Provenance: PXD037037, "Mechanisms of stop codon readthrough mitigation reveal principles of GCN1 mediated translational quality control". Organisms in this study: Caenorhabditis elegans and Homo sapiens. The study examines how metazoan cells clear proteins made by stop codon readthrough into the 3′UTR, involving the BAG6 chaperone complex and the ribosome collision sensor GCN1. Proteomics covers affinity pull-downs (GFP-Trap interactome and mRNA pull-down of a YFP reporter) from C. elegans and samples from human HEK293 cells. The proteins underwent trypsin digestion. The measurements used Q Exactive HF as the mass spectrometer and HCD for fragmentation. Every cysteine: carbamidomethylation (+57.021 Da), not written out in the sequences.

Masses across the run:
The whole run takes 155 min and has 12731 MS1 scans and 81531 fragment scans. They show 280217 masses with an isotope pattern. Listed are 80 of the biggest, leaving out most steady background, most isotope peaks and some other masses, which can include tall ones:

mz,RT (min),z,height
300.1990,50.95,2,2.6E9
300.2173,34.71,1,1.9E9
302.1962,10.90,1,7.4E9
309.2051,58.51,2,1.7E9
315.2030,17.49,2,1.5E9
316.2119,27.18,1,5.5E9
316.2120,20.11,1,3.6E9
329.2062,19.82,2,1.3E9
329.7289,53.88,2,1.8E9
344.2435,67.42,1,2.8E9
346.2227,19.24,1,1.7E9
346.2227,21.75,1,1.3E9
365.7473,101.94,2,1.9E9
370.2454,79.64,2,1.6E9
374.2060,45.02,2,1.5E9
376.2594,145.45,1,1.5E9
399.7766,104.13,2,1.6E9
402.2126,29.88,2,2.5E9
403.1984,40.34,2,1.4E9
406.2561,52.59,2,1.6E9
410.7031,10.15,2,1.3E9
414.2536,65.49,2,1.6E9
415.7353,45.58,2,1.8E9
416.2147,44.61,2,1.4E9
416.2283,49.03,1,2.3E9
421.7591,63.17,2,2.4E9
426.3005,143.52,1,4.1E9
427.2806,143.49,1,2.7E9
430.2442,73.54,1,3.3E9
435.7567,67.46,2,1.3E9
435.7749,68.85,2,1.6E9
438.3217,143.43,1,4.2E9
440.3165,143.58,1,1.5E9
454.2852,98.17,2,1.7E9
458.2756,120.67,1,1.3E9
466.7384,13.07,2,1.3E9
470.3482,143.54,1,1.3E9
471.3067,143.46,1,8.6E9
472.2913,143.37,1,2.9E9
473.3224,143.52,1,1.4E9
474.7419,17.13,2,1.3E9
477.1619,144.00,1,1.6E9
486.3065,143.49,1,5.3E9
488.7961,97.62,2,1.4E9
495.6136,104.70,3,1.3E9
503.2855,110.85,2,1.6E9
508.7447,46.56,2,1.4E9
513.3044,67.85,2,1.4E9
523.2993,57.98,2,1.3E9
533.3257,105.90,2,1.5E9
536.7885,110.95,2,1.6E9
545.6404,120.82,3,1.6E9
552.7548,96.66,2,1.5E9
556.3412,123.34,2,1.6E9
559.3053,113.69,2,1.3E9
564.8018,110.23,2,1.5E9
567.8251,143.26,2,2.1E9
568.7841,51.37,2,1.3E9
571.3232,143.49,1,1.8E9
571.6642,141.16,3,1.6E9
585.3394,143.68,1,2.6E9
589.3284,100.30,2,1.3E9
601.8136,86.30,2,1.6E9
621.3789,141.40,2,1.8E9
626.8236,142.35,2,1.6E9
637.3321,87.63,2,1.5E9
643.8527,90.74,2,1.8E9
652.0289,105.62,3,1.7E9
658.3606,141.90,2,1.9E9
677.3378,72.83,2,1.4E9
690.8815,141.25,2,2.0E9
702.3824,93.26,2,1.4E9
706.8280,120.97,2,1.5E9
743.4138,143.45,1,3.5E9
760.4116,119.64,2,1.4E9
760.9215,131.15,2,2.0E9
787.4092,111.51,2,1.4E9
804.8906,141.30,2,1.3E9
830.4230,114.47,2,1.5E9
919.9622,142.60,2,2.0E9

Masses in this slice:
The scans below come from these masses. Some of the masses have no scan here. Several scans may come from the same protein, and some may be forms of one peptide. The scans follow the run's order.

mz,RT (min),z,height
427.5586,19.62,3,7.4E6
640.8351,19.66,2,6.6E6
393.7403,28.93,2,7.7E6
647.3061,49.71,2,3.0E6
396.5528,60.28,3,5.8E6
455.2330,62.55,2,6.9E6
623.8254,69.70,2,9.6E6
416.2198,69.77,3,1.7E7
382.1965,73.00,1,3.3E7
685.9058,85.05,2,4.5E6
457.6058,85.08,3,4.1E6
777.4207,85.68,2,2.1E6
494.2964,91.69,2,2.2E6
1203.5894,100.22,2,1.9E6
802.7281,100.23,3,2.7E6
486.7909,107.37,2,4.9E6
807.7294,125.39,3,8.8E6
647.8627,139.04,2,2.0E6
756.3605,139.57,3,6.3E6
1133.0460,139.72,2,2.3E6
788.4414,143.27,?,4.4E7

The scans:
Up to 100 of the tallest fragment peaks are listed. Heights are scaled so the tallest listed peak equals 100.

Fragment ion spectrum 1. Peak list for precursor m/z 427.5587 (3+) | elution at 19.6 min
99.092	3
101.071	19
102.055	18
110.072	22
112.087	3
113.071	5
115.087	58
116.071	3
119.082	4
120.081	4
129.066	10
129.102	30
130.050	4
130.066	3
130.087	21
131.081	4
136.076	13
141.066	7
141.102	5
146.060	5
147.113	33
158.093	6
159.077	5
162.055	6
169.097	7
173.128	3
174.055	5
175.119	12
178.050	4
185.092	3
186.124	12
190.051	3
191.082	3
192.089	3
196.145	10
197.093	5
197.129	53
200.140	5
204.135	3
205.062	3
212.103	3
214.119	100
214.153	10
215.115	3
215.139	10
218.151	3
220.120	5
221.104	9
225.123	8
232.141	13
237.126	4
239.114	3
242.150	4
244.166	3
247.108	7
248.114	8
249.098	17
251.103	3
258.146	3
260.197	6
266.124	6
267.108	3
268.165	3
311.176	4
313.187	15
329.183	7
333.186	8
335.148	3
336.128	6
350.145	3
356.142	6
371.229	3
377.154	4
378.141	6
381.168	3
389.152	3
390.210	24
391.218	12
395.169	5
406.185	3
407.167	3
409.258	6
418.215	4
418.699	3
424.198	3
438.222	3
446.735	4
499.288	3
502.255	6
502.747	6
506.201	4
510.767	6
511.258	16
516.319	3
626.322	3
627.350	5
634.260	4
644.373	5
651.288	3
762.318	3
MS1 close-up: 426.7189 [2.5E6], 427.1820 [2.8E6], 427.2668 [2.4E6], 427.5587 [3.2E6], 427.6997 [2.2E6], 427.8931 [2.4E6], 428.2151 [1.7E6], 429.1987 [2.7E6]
Peak assignments: 147.11 [y1]; 260.20 [y2]; 516.32 [y4]; 644.37 [y5]; 391.22 [y6^2]; 129.10 [y1-18]; 130.09 [y1-17]; 371.23 [y3-17]; 499.29 [y4-17]; 627.35 [y5-17]; 446.74 [y7-18^2]; 510.77 [y8-18^2]; 511.26 [y8-17^2]; 225.12 [b2-18]; 102.06 [a1]; 215.14 [a2]; 377.15 [int QEH-18]; 395.17 [int QEH]; 101.07 [Imm-Q]; 110.07 [Imm-H]
ID: ELQEHQQQLK, probability 99%

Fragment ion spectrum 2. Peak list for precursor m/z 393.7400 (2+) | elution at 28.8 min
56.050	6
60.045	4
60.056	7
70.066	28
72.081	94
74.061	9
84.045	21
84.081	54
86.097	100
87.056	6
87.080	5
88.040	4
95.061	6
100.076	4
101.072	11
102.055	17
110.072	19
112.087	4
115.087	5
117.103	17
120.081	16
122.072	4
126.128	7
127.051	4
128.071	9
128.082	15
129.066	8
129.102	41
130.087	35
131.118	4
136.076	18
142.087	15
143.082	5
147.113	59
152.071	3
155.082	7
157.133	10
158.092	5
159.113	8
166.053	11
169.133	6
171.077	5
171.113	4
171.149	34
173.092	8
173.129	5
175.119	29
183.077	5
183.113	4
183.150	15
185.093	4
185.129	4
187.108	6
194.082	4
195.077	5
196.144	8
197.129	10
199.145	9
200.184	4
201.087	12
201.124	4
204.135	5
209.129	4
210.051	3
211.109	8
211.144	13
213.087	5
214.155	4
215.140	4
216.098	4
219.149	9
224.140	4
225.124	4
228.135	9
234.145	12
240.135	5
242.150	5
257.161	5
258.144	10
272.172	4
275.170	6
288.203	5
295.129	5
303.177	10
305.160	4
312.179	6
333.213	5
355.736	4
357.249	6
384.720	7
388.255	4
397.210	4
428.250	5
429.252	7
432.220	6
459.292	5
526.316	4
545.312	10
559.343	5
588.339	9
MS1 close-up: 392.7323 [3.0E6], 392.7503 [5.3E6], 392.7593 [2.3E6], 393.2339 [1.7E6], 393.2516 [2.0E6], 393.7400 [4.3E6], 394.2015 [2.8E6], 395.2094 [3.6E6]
Peak assignments: 147.11 [y1]; 275.17 [y2]; 388.26 [y3]; 459.29 [y4]; 588.34 [y5]; 199.15 [b2]; 129.10 [y1-18]; 130.09 [y1-17]; 257.16 [y2-18]; 258.14 [y2-17]; 171.15 [a2]; 72.08 [Imm-V]; 84.05 [Imm-E-18]; 84.08 [Imm-K-17]; 86.10 [Imm-L/I]; 101.07 [Imm-Q]; 102.06 [Imm-E]
ID: VVEALQK, probability 95%

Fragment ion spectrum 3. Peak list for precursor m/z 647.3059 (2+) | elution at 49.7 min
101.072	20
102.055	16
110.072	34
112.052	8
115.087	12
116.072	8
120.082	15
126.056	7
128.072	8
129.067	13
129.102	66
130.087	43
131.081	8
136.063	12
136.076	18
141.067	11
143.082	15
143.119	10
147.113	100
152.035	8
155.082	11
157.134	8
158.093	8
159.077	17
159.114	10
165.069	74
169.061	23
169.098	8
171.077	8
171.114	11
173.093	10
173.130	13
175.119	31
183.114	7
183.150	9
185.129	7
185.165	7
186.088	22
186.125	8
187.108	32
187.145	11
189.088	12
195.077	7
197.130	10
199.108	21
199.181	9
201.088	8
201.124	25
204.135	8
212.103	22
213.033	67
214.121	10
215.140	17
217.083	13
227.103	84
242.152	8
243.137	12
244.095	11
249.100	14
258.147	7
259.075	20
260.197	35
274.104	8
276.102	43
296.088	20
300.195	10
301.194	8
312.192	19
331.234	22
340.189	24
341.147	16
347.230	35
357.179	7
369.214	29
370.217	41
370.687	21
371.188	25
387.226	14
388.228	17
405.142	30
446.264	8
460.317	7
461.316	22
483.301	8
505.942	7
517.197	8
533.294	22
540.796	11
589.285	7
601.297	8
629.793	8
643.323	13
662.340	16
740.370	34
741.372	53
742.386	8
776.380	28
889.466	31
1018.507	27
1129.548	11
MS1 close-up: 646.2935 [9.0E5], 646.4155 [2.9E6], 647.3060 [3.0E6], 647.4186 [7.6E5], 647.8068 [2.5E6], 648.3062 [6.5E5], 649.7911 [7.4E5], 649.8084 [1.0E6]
Peak assignments: 147.11 [y1]; 260.20 [y2]; 331.23 [y3]; 446.26 [y4]; 533.29 [y5]; 662.34 [y6]; 776.38 [y7]; 889.47 [y8]; 1018.51 [y9]; 276.10 [b2]; 405.14 [b3]; 129.10 [y1-18]; 130.09 [y1-17]; 258.15 [y5-18^2]; 1129.55 [y10-17]; 212.10 [b2-64]; 259.08 [b2-17]; 341.15 [b3-64]; 274.10 [int SDA]; 357.18 [int ELN]; 101.07 [Imm-Q]; 102.06 [Imm-E]
ID: M[+15.9949]QELNESDALK, probability 99%

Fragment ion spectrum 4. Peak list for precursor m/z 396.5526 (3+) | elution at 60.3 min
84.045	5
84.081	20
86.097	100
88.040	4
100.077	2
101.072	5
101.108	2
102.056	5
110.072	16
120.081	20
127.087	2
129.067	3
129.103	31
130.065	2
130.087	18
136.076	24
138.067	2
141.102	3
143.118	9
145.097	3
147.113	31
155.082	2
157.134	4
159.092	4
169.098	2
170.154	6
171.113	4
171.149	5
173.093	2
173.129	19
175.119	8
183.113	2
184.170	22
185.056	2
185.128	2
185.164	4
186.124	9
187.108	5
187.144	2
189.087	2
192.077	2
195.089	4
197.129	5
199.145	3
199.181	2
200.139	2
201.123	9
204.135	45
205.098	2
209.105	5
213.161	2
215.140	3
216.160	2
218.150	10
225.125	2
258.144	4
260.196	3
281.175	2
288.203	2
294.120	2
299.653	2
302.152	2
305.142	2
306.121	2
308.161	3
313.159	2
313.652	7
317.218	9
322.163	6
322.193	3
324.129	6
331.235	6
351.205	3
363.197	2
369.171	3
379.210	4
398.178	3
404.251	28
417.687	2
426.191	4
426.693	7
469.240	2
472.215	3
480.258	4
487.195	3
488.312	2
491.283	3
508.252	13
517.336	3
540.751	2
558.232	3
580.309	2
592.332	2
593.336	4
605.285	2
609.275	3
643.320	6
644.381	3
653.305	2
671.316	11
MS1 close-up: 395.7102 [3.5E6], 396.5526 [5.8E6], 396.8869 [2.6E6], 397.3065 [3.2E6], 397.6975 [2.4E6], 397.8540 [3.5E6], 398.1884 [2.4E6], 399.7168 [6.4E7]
Peak assignments: 147.11 [y1]; 204.14 [y2]; 317.22 [y3]; 404.25 [y4]; 517.34 [y5]; 185.13 [b2]; 379.21 [b4]; 508.25 [b5]; 671.32 [b6]; 129.10 [y1-18]; 130.09 [y1-17]; 186.12 [y2-18]; 187.11 [y2-17]; 653.31 [b6-18]; 157.13 [a2]; 480.26 [a5]; 643.32 [a6]; 143.12 [int LG-28]; 171.11 [int LG]; 173.13 [int IS-28]; 183.11 [int IS-18]; 195.09 [int HG]; 201.12 [int IS]; 209.11 [int AH]; 258.14 [int SLG]; 306.12 [int HGE-18]; 324.13 [int HGE]; 487.20 [int HGEY]; 84.05 [Imm-E-18]; 84.08 [Imm-K-17]; 86.10 [Imm-L/I]; 101.11 [Imm-K]; 102.06 [Imm-E]; 110.07 [Imm-H]; 136.08 [Imm-Y]
ID: LAHGEYISLGK, probability 99%

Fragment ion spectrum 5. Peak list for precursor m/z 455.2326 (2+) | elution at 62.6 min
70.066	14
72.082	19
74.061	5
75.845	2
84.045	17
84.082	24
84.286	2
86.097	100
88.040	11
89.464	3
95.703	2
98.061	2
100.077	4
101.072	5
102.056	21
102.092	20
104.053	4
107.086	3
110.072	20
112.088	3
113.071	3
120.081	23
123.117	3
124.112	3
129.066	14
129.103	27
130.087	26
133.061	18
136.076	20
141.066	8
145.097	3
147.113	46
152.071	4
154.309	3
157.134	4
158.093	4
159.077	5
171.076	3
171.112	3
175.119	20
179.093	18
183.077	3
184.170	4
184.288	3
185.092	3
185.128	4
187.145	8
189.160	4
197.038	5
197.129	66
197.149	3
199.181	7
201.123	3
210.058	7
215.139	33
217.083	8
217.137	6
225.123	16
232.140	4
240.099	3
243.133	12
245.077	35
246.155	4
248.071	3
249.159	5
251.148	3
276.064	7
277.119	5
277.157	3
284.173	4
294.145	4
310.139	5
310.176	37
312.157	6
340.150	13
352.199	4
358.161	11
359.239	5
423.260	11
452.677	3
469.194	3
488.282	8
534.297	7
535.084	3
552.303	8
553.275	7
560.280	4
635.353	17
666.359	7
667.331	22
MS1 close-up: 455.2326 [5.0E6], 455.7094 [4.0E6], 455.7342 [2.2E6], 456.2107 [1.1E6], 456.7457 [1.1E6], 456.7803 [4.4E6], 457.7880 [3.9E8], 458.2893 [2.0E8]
Peak assignments: 147.11 [y1]; 310.18 [y2]; 423.26 [y3]; 552.30 [y4]; 667.33 [y5]; 243.13 [b2]; 358.16 [b3]; 129.10 [y1-18]; 130.09 [y1-17]; 534.30 [y4-18]; 225.12 [b2-18]; 340.15 [b3-18]; 469.19 [b4-18]; 102.06 [a1]; 215.14 [a2]; 84.05 [Imm-E-18]; 84.08 [Imm-K-17]; 86.10 [Imm-L/I]; 88.04 [Imm-D]; 136.08 [Imm-Y]
ID: ELDELYK, probability 50%; else ELDEIYK, probability 25%; else something unlisted, probability 25%
Mass alone cannot separate the I and L versions.

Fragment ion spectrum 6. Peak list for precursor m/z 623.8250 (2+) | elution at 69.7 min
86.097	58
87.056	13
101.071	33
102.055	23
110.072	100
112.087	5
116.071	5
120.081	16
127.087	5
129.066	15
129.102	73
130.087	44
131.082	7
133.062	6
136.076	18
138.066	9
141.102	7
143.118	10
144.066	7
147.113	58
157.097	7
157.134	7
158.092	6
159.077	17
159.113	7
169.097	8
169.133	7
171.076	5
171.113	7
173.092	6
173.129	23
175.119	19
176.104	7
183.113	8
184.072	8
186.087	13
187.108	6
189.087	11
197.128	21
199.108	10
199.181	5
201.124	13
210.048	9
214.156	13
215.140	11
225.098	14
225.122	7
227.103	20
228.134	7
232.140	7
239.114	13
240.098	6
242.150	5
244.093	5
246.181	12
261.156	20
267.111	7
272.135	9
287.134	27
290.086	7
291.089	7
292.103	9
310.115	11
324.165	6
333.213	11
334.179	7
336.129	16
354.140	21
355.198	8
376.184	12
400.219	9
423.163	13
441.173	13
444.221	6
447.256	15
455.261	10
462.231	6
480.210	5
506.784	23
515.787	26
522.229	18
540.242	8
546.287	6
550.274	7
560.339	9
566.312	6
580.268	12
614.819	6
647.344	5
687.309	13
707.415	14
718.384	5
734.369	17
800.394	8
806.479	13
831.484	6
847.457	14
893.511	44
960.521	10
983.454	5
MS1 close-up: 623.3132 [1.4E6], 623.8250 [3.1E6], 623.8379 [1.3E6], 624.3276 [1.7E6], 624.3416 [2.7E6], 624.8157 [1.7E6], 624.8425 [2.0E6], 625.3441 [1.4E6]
Peak assignments: 147.11 [y1]; 246.18 [y2]; 333.21 [y3]; 447.26 [y4]; 560.34 [y5]; 707.42 [y6]; 806.48 [y7]; 893.51 [y8]; 515.79 [y9^2]; 566.31 [y10^2]; 354.14 [b3]; 441.17 [b4]; 540.24 [b5]; 687.31 [b6]; 800.39 [b7]; 129.10 [y1-18]; 130.09 [y1-17]; 506.78 [y9-18^2]; 336.13 [b3-18]; 423.16 [b4-18]; 522.23 [b5-18]; 983.45 [b9-18]; 189.09 [a2]; 614.82 [parent-18^2]; 159.11 [int SV-28]; 169.10 [int SV-18]; 187.11 [int SV]; 225.10 [int HS]; 228.13 [int LN]; 239.11 [int TH]; 324.17 [int HSV]; 334.18 [int SVF]; 86.10 [Imm-L/I]; 87.06 [Imm-N]; 110.07 [Imm-H]; 120.08 [Imm-F]
ID: DTHSVFLNSVK, probability 99%

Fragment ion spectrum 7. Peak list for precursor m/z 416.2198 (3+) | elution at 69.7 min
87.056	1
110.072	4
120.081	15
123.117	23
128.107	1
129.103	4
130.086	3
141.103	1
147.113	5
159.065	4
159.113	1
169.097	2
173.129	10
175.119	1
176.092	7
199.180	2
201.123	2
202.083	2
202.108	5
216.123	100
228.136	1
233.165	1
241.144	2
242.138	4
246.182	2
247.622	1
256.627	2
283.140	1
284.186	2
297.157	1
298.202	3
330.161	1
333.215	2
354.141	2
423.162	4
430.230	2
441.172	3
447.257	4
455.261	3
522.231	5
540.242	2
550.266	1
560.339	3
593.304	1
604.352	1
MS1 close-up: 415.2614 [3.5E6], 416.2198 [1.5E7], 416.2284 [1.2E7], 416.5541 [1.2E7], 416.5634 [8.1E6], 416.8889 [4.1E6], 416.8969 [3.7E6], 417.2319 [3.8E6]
Same neutral mass as scan 6, in a different charge state and at about the same time. The peaks in common include that scan's b3, b4, b5, y1, y2, y3, y4 and y5.
Peak assignments: 147.11 [y1]; 246.18 [y2]; 333.22 [y3]; 447.26 [y4]; 560.34 [y5]; 354.14 [b3]; 441.17 [b4]; 540.24 [b5]; 129.10 [y1-18]; 130.09 [y1-17]; 430.23 [y4-17]; 423.16 [b4-18]; 522.23 [b5-18]; 87.06 [Imm-N]; 110.07 [Imm-H]; 120.08 [Imm-F]
ID: DTHSVFLNSVK, probability 99%

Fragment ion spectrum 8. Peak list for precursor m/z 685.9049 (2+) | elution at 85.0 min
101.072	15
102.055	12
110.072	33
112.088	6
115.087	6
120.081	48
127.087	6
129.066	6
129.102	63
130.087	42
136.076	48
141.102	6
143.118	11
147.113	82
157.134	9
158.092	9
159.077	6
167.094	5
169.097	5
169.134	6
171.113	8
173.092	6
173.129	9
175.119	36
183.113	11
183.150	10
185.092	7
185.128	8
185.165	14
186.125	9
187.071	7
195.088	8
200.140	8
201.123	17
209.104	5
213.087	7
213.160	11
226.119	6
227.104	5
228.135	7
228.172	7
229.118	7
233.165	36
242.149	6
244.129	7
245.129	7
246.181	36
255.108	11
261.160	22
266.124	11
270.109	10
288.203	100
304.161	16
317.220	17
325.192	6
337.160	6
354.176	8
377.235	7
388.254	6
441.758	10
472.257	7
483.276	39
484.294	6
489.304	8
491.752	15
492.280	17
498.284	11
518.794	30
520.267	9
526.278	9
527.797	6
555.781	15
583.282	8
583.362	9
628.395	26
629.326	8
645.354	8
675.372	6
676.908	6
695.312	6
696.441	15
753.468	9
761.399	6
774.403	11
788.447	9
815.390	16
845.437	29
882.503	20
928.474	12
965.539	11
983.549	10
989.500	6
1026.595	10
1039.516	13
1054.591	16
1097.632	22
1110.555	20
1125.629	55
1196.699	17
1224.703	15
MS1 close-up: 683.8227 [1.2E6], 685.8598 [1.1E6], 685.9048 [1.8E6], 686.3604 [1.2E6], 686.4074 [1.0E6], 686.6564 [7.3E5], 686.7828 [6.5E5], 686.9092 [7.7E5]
Peak assignments: 147.11 [y1]; 246.18 [y2]; 317.22 [y3]; 388.25 [y4]; 489.30 [y5]; 675.37 [y7]; 788.45 [y8]; 628.40 [y12^2]; 484.29 [b4]; 583.36 [b5]; 696.44 [b6]; 753.47 [b7]; 377.24 [b7^2]; 882.50 [b8]; 441.76 [b8^2]; 983.55 [b9]; 492.28 [b9^2]; 1054.59 [b10]; 527.80 [b10^2]; 1125.63 [b11]; 1224.70 [b12]; 129.10 [y1-18]; 130.09 [y1-17]; 228.17 [y2-18]; 255.11 [b2-17]; 354.18 [b3-17]; 965.54 [b9-18]; 483.28 [b9-18^2]; 518.79 [b10-18^2]; 1026.60 [a10]; 1097.63 [a11]; 1196.70 [a12]; 676.91 [parent-18^2]; 226.12 [int TAA-18]; 242.15 [int AAV]; 244.13 [int TAA]; 102.06 [Imm-E]; 112.09 [Imm-R-17]
ID: DRVLVLGETAAVK, probability 99%

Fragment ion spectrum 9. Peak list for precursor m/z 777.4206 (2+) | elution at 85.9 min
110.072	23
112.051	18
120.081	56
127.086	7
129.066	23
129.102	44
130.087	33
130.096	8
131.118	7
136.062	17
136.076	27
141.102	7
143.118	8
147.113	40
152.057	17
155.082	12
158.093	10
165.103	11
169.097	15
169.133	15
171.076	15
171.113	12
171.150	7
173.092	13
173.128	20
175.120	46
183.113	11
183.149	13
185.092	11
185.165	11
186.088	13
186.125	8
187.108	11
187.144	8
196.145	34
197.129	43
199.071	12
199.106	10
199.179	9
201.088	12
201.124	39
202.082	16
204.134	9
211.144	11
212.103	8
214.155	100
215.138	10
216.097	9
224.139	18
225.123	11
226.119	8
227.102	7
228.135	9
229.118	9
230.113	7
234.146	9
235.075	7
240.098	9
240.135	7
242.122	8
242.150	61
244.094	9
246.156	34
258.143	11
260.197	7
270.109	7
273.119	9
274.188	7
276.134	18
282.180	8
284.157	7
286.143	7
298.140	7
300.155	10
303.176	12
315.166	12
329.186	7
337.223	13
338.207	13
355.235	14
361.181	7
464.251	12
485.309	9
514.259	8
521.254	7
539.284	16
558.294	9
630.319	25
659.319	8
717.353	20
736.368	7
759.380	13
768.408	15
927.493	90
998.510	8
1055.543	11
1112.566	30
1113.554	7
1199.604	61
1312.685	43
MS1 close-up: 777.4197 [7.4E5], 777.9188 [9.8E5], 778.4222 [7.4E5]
Peak assignments: 175.12 [y1]; 303.18 [y2]; 630.32 [y5]; 717.35 [y6]; 927.49 [y8]; 464.25 [y8^2]; 998.51 [y9]; 1055.54 [y10]; 1112.57 [y11]; 1199.60 [y12]; 1312.69 [y13]; 242.15 [b2]; 355.24 [b3]; 158.09 [y1-17]; 224.14 [b2-18]; 225.12 [b2-17]; 337.22 [b3-18]; 338.21 [b3-17]; 539.28 [b6-17]; 214.16 [a2]; 768.41 [parent-18^2]; 186.09 [int GGA]; 202.08 [int SGG]; 226.12 [int GAP]; 240.14 [int LSG-18]; 258.14 [int LSG]; 273.12 [int SGGA]; 282.18 [int APL]; 315.17 [int LSGG]
ID: QILSGGAPLSPETQR, probability 99%

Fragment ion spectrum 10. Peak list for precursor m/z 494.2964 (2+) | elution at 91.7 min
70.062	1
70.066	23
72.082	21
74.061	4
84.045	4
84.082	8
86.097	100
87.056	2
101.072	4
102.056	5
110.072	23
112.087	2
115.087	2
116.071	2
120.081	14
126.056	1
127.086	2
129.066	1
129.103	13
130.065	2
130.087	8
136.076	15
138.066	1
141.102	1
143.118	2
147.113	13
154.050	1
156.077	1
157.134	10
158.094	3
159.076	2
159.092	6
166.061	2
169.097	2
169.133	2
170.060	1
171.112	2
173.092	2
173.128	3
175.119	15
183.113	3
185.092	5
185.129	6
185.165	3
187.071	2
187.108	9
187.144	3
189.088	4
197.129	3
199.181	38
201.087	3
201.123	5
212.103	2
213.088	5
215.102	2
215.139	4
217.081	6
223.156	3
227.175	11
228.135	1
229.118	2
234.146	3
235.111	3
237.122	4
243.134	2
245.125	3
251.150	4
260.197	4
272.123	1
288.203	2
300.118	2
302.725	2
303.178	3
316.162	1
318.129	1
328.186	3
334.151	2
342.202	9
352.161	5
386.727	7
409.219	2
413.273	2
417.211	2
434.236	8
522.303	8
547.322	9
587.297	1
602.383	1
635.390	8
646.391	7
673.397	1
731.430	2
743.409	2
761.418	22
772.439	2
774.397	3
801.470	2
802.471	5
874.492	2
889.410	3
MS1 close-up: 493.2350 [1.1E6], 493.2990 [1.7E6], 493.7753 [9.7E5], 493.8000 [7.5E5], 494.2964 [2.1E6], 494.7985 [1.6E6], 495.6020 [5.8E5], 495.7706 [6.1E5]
Peak assignments: 175.12 [y1]; 434.24 [y4]; 547.32 [y5]; 646.39 [y6]; 761.42 [y7]; 874.49 [y8]; 227.18 [b2]; 342.20 [b3]; 158.09 [y1-17]; 245.13 [y2-17]; 316.16 [y3-17]; 417.21 [y4-17]; 743.41 [y7-18]; 199.18 [a2]; 159.08 [int AS]; 173.09 [int TA]; 187.14 [int IT-28]; 197.13 [int IT-18]; 201.12 [int LD-28]; 215.14 [int IT]; 229.12 [int LD]; 328.19 [int LDV]; 72.08 [Imm-V]; 74.06 [Imm-T]; 86.10 [Imm-L/I]; 112.09 [Imm-R-17]
ID: LLDVITASR, probability 99%
Probably mixed in: DVHLLFSR (2+, m/z 493.78): 215.10 [b2]; 352.16 [b3]; 409.22 [y3]; 522.30 [y4]; 635.39 [y5]

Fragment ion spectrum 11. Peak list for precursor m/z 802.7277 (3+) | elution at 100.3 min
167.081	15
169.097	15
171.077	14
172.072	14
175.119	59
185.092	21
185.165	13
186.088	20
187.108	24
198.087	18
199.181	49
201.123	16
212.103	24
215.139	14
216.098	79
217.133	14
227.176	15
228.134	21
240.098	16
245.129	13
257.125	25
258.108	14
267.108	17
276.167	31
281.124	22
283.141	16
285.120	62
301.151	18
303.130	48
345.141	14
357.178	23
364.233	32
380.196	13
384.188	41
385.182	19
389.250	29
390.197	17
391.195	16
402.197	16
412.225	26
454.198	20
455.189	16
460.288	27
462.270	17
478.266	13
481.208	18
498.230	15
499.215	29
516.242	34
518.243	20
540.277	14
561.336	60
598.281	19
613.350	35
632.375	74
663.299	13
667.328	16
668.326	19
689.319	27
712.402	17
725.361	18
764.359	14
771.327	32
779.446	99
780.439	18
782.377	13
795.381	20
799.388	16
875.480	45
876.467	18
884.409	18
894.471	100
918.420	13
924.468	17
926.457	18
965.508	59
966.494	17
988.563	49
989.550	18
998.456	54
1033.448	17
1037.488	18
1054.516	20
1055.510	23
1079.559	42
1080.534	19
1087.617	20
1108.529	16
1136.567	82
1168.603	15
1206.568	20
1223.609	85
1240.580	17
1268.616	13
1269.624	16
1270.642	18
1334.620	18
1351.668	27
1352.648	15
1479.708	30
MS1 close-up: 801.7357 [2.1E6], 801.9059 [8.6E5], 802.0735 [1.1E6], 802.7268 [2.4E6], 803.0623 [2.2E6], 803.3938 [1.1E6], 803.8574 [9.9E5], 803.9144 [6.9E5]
Peak assignments: 175.12 [y1]; 276.17 [y2]; 389.25 [y3]; 460.29 [y4]; 561.34 [y5]; 632.38 [y6]; 779.45 [y7]; 894.47 [y8]; 965.51 [y9]; 1079.56 [y10]; 540.28 [y10^2]; 1136.57 [y11]; 1223.61 [y12]; 1351.67 [y13]; 1479.71 [y15]; 216.10 [b2]; 303.13 [b3]; 402.20 [b4]; 516.24 [b5]; 799.39 [b8]; 1055.51 [b11]; 876.47 [y8-18]; 1206.57 [y12-17]; 1334.62 [y13-17]; 667.33 [y13-18^2]; 795.38 [y16-18^2]; 198.09 [b2-18]; 285.12 [b3-18]; 384.19 [b4-18]; 498.23 [b5-18]; 499.22 [b5-17]; 782.38 [b8-17]; 1037.49 [b11-18]; 167.08 [int PS-18]; 169.10 [int SV-18]; 172.07 [int GN]; 185.09 [int PS]; 186.09 [int QG]; 187.11 [int SV]; 212.10 [int NP]; 215.14 [int IT]; 228.13 [int VQ]; 257.13 [int QGA]; 283.14 [int NSV-18]; 301.15 [int NSV]; 385.18 [int QGAQ]; 391.20 [int FATA]
ID: TNSVNPSVQGAQSGNADFATAITR, probability 99%

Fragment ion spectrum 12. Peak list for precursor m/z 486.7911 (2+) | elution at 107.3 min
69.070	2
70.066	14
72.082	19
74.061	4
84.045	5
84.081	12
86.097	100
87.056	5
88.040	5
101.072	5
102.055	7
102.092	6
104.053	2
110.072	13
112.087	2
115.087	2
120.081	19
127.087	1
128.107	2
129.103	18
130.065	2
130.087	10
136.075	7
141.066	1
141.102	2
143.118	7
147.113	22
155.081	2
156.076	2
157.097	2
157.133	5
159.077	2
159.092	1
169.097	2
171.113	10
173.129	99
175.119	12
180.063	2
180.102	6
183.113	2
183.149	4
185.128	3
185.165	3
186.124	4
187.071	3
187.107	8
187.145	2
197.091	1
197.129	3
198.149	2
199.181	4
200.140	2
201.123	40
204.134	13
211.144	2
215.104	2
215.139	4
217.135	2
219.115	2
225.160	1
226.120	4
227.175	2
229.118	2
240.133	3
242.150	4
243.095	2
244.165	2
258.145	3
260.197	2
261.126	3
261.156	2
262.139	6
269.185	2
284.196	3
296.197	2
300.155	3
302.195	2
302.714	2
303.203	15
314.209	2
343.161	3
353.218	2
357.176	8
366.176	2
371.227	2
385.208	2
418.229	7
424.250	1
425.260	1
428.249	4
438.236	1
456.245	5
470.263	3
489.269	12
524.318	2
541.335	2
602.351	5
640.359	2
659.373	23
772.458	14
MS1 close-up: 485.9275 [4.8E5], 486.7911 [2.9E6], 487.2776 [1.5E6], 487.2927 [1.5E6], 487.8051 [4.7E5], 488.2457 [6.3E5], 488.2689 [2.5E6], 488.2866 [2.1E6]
Peak assignments: 147.11 [y1]; 204.13 [y2]; 303.20 [y3]; 418.23 [y4]; 489.27 [y5]; 602.35 [y6]; 659.37 [y7]; 772.46 [y8]; 201.12 [b2]; 314.21 [b3]; 371.23 [b4]; 129.10 [y1-18]; 130.09 [y1-17]; 186.12 [y2-18]; 187.11 [y2-17]; 183.11 [b2-18]; 296.20 [b3-18]; 353.22 [b4-18]; 173.13 [a2]; 143.12 [int LG-28]; 157.10 [int VG]; 157.13 [int IA-28]; 159.08 [int AD-28]; 171.11 [int LG]; 185.13 [int IA]; 187.07 [int AD]; 199.18 [int LL-28]; 215.10 [int DV]; 227.18 [int LL]; 242.15 [int GIA]; 284.20 [int LLG]; 300.16 [int IAD]; 343.16 [int ADVG]; 357.18 [int GIAD]; 72.08 [Imm-V]; 84.08 [Imm-K-17]; 86.10 [Imm-L/I]; 88.04 [Imm-D]
ID: SLLGIADVGK, probability 99%

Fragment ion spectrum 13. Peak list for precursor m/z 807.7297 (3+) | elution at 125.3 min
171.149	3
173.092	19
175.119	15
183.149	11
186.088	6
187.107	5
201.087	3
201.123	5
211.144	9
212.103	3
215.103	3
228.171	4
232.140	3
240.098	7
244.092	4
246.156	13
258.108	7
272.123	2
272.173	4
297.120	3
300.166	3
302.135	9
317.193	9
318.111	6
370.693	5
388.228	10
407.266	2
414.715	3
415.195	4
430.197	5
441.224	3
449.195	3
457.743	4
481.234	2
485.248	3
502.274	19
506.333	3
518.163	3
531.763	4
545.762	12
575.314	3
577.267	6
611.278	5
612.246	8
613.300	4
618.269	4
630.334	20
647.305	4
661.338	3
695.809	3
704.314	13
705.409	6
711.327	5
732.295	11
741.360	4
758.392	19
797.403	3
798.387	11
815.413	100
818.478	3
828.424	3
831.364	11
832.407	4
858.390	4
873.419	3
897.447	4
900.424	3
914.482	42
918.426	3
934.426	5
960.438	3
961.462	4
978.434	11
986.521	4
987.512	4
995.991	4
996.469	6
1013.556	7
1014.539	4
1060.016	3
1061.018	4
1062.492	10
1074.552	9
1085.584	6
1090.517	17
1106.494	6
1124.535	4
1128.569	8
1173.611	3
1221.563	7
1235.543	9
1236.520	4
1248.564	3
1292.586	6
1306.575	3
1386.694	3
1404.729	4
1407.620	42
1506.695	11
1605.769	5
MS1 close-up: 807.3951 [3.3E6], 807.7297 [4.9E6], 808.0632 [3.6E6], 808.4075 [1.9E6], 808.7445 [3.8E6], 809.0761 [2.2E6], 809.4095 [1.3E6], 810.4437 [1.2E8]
Peak assignments: 175.12 [y1]; 232.14 [y2]; 575.31 [y5]; 987.51 [y9]; 1074.55 [y10]; 1173.61 [y11]; 577.27 [b4]; 934.43 [b7]; 1062.49 [b8]; 1248.56 [b9]; 1060.02 [y18-17^2]; 1124.54 [y19-17^2]
ID: REQYEIDQWVSANQVTLEGR, probability 90%

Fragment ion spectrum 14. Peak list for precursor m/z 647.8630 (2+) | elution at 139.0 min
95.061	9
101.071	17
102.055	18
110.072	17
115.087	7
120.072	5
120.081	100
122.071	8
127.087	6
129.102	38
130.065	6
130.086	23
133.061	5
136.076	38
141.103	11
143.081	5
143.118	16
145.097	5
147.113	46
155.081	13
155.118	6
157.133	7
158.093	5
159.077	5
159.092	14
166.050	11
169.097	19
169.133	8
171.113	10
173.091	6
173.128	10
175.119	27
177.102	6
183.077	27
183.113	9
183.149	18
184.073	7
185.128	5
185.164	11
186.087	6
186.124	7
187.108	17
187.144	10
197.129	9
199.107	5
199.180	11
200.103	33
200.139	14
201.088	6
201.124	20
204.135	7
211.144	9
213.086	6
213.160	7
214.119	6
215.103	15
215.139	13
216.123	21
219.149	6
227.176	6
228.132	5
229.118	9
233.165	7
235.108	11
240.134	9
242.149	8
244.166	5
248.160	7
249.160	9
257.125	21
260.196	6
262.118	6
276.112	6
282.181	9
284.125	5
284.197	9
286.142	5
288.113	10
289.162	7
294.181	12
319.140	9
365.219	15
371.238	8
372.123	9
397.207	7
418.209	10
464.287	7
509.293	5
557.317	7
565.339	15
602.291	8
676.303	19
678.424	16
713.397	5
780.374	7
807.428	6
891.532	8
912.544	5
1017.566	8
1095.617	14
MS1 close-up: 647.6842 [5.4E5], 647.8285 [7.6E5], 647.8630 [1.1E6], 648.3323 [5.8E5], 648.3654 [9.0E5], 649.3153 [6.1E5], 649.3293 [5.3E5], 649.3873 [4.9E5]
Peak assignments: 147.11 [y1]; 294.18 [y2]; 365.22 [y3]; 464.29 [y4]; 565.34 [y5]; 678.42 [y6]; 891.53 [y8]; 1095.62 [y10]; 200.10 [b2]; 257.13 [b3]; 129.10 [y1-18]; 130.09 [y1-17]; 183.08 [b2-17]; 319.14 [int GFN]; 418.21 [int GFNV]; 101.07 [Imm-Q]; 120.08 [Imm-F]
ID: AQGFNVITVAFK, probability 99%

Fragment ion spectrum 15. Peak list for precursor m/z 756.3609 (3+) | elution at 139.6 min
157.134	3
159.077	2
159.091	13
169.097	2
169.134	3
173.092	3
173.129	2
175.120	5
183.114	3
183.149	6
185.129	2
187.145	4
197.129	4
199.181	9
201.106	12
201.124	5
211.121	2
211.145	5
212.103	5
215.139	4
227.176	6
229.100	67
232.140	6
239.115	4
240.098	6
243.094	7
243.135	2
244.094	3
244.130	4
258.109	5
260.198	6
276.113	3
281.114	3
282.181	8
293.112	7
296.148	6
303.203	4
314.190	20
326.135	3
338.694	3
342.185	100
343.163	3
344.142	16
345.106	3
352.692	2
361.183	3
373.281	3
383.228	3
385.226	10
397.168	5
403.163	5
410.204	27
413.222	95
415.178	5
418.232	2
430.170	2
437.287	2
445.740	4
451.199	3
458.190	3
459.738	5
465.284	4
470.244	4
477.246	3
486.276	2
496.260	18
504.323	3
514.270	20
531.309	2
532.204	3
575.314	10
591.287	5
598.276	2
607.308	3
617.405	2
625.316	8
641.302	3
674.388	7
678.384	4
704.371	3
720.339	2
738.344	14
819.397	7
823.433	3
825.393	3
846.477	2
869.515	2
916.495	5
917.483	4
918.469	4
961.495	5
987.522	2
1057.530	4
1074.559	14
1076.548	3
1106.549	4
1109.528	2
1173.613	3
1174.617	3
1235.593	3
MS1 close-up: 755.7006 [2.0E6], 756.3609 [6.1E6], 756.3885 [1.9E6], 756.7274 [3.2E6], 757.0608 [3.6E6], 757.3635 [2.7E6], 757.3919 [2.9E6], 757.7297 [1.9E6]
Peak assignments: 175.12 [y1]; 232.14 [y2]; 361.18 [y3]; 575.31 [y5]; 674.39 [y6]; 916.50 [y8]; 987.52 [y9]; 1074.56 [y10]; 1173.61 [y11]; 258.11 [b2]; 1057.53 [y10-17]; 240.10 [b2-18]; 403.16 [b3-18]; 532.20 [b4-18]; 159.09 [Imm-W]; 1174.62 [y11 13C]
ID: EQYEIDQ[+0.9840]WVSANQVTLEGR picked at isotope +1, probability 85%; else something unlisted, probability 15%

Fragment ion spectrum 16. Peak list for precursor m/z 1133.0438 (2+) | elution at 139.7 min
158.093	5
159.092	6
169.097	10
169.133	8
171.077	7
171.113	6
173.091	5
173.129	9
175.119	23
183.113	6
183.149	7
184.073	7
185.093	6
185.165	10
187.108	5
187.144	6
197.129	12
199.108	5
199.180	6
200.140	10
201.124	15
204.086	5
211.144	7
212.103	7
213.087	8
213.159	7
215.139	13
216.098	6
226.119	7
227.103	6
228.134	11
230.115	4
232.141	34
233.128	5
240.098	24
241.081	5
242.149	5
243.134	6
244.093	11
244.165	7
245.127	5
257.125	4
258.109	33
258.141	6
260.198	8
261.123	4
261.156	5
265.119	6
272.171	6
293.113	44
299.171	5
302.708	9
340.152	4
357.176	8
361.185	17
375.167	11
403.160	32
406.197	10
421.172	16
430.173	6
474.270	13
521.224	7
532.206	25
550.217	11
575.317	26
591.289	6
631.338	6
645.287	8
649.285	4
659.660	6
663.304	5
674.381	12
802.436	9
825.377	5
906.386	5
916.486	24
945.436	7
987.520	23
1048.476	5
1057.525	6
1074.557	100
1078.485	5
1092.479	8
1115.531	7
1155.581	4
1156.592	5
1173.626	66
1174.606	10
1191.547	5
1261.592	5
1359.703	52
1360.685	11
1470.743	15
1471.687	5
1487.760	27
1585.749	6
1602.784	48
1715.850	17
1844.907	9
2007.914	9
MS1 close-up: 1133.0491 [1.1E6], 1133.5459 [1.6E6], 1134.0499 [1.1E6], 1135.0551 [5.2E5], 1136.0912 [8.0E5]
Against scan 13, this peptide measures about 156.09 Da lighter. The peaks in common include scan 13's y1, y2, y5, y9, y10 and y11. Moved by the same mass: that scan's b4 to 421.17 (b3 here), b8 to 906.39 (b7 here), b9 to 1092.48 (b8 here).
Peak assignments: 175.12 [y1]; 232.14 [y2]; 361.19 [y3]; 474.27 [y4]; 575.32 [y5]; 674.38 [y6]; 802.44 [y7]; 916.49 [y8]; 987.52 [y9]; 1074.56 [y10]; 1173.63 [y11]; 1359.70 [y12]; 1487.76 [y13]; 1602.78 [y14]; 1715.85 [y15]; 1844.91 [y16]; 258.11 [b2]; 421.17 [b3]; 550.22 [b4]; 663.30 [b5]; 906.39 [b7]; 1092.48 [b8]; 1191.55 [b9]; 158.09 [y1-17]; 1057.53 [y10-17]; 1156.59 [y11-17]; 1470.74 [y13-17]; 1585.75 [y14-17]; 240.10 [b2-18]; 241.08 [b2-17]; 403.16 [b3-18]; 532.21 [b4-18]; 645.29 [b5-18]; 230.12 [a2]; 169.10 [int VS-18]; 173.13 [int VT-28]; 183.11 [int VT-18]; 187.11 [int VS]; 187.14 [int TL-28]; 197.13 [int TL-18]; 200.14 [int QV-28]; 201.12 [int VT]; 215.14 [int TL]; 216.10 [int DQ-28]; 228.13 [int QV]; 243.13 [int EI]; 244.09 [int DQ]; 265.12 [int YE-28]; 293.11 [int YE]; 357.18 [int IDQ]; 406.20 [int YEI]; 430.17 [int DQW]; 521.22 [int YEID]; 159.09 [Imm-W]
ID: EQYEIDQWVSANQVTLEGR, probability 99%

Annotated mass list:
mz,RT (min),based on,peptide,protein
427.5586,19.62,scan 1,ELQEHQQQLK,tin-44
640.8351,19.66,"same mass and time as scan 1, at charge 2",ELQEHQQQLK,tin-44
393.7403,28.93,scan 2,VVEALQK,acs-17
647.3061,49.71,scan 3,M[+15.9949]QELNESDALK,tin-44
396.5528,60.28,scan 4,LAHGEYISLGK,acs-17
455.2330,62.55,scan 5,ELDELYK (only a guess),"acs-17, if the peptide is right"
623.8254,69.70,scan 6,DTHSVFLNSVK,ostb-1
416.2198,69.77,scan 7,DTHSVFLNSVK,ostb-1
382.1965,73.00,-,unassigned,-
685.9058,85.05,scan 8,DRVLVLGETAAVK,ostb-1
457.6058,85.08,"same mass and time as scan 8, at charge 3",DRVLVLGETAAVK,ostb-1
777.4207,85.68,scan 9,QILSGGAPLSPETQR,acs-17
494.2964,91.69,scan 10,LLDVITASR,Signal recognition particle 14 kDa protein (O16928)
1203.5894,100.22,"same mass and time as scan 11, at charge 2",TNSVNPSVQGAQSGNADFATAITR,ostb-1
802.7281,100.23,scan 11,TNSVNPSVQGAQSGNADFATAITR,ostb-1
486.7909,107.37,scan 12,SLLGIADVGK,Signal recognition particle 14 kDa protein (O16928)
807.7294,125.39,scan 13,REQYEIDQWVSANQVTLEGR,ddx-17
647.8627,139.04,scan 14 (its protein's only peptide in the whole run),AQGFNVITVAFK,VWFA domain-containing protein (Q22579) (rests on one peptide)
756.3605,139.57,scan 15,EQYEIDQ[+0.9840]WVSANQVTLEGR picked at isotope +1,ddx-17
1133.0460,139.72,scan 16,EQYEIDQWVSANQVTLEGR,ddx-17
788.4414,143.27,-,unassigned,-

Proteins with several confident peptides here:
- Scans 1 and 3: 2 peptides of Probable mitochondrial import inner membrane translocase subunit tin-44 (tin-44, O02161). These scans cover residues 55-64 and 67-77 of its 425 residues.
- Scans 2, 4 and 9: 3 peptides of long-chain-fatty-acid--CoA ligase (acs-17, A0A4V0ING4). These scans cover residues 452-466, 589-599 and 658-664 of its 721 residues. Scan 5 may belong here too.
- Scans 6, 7, 8 and 11: 3 peptides of Dolichyl-diphosphooligosaccharide--protein glycosyltransferase 48 kDa subunit (ostb-1, P45971). These scans cover residues 21-44 and 251-274 of its 445 residues.
- Scans 10 and 12: 2 peptides of Signal recognition particle 14 kDa protein (CELE_F25G6.9, O16928). These scans cover residues 1235-1243 and 1364-1373 of its 1373 residues.
- Scans 13, 15 and 16: 2 peptides of RNA helicase (ddx-17, Q9XUW5). These scans cover residues 104-123 of its 561 residues.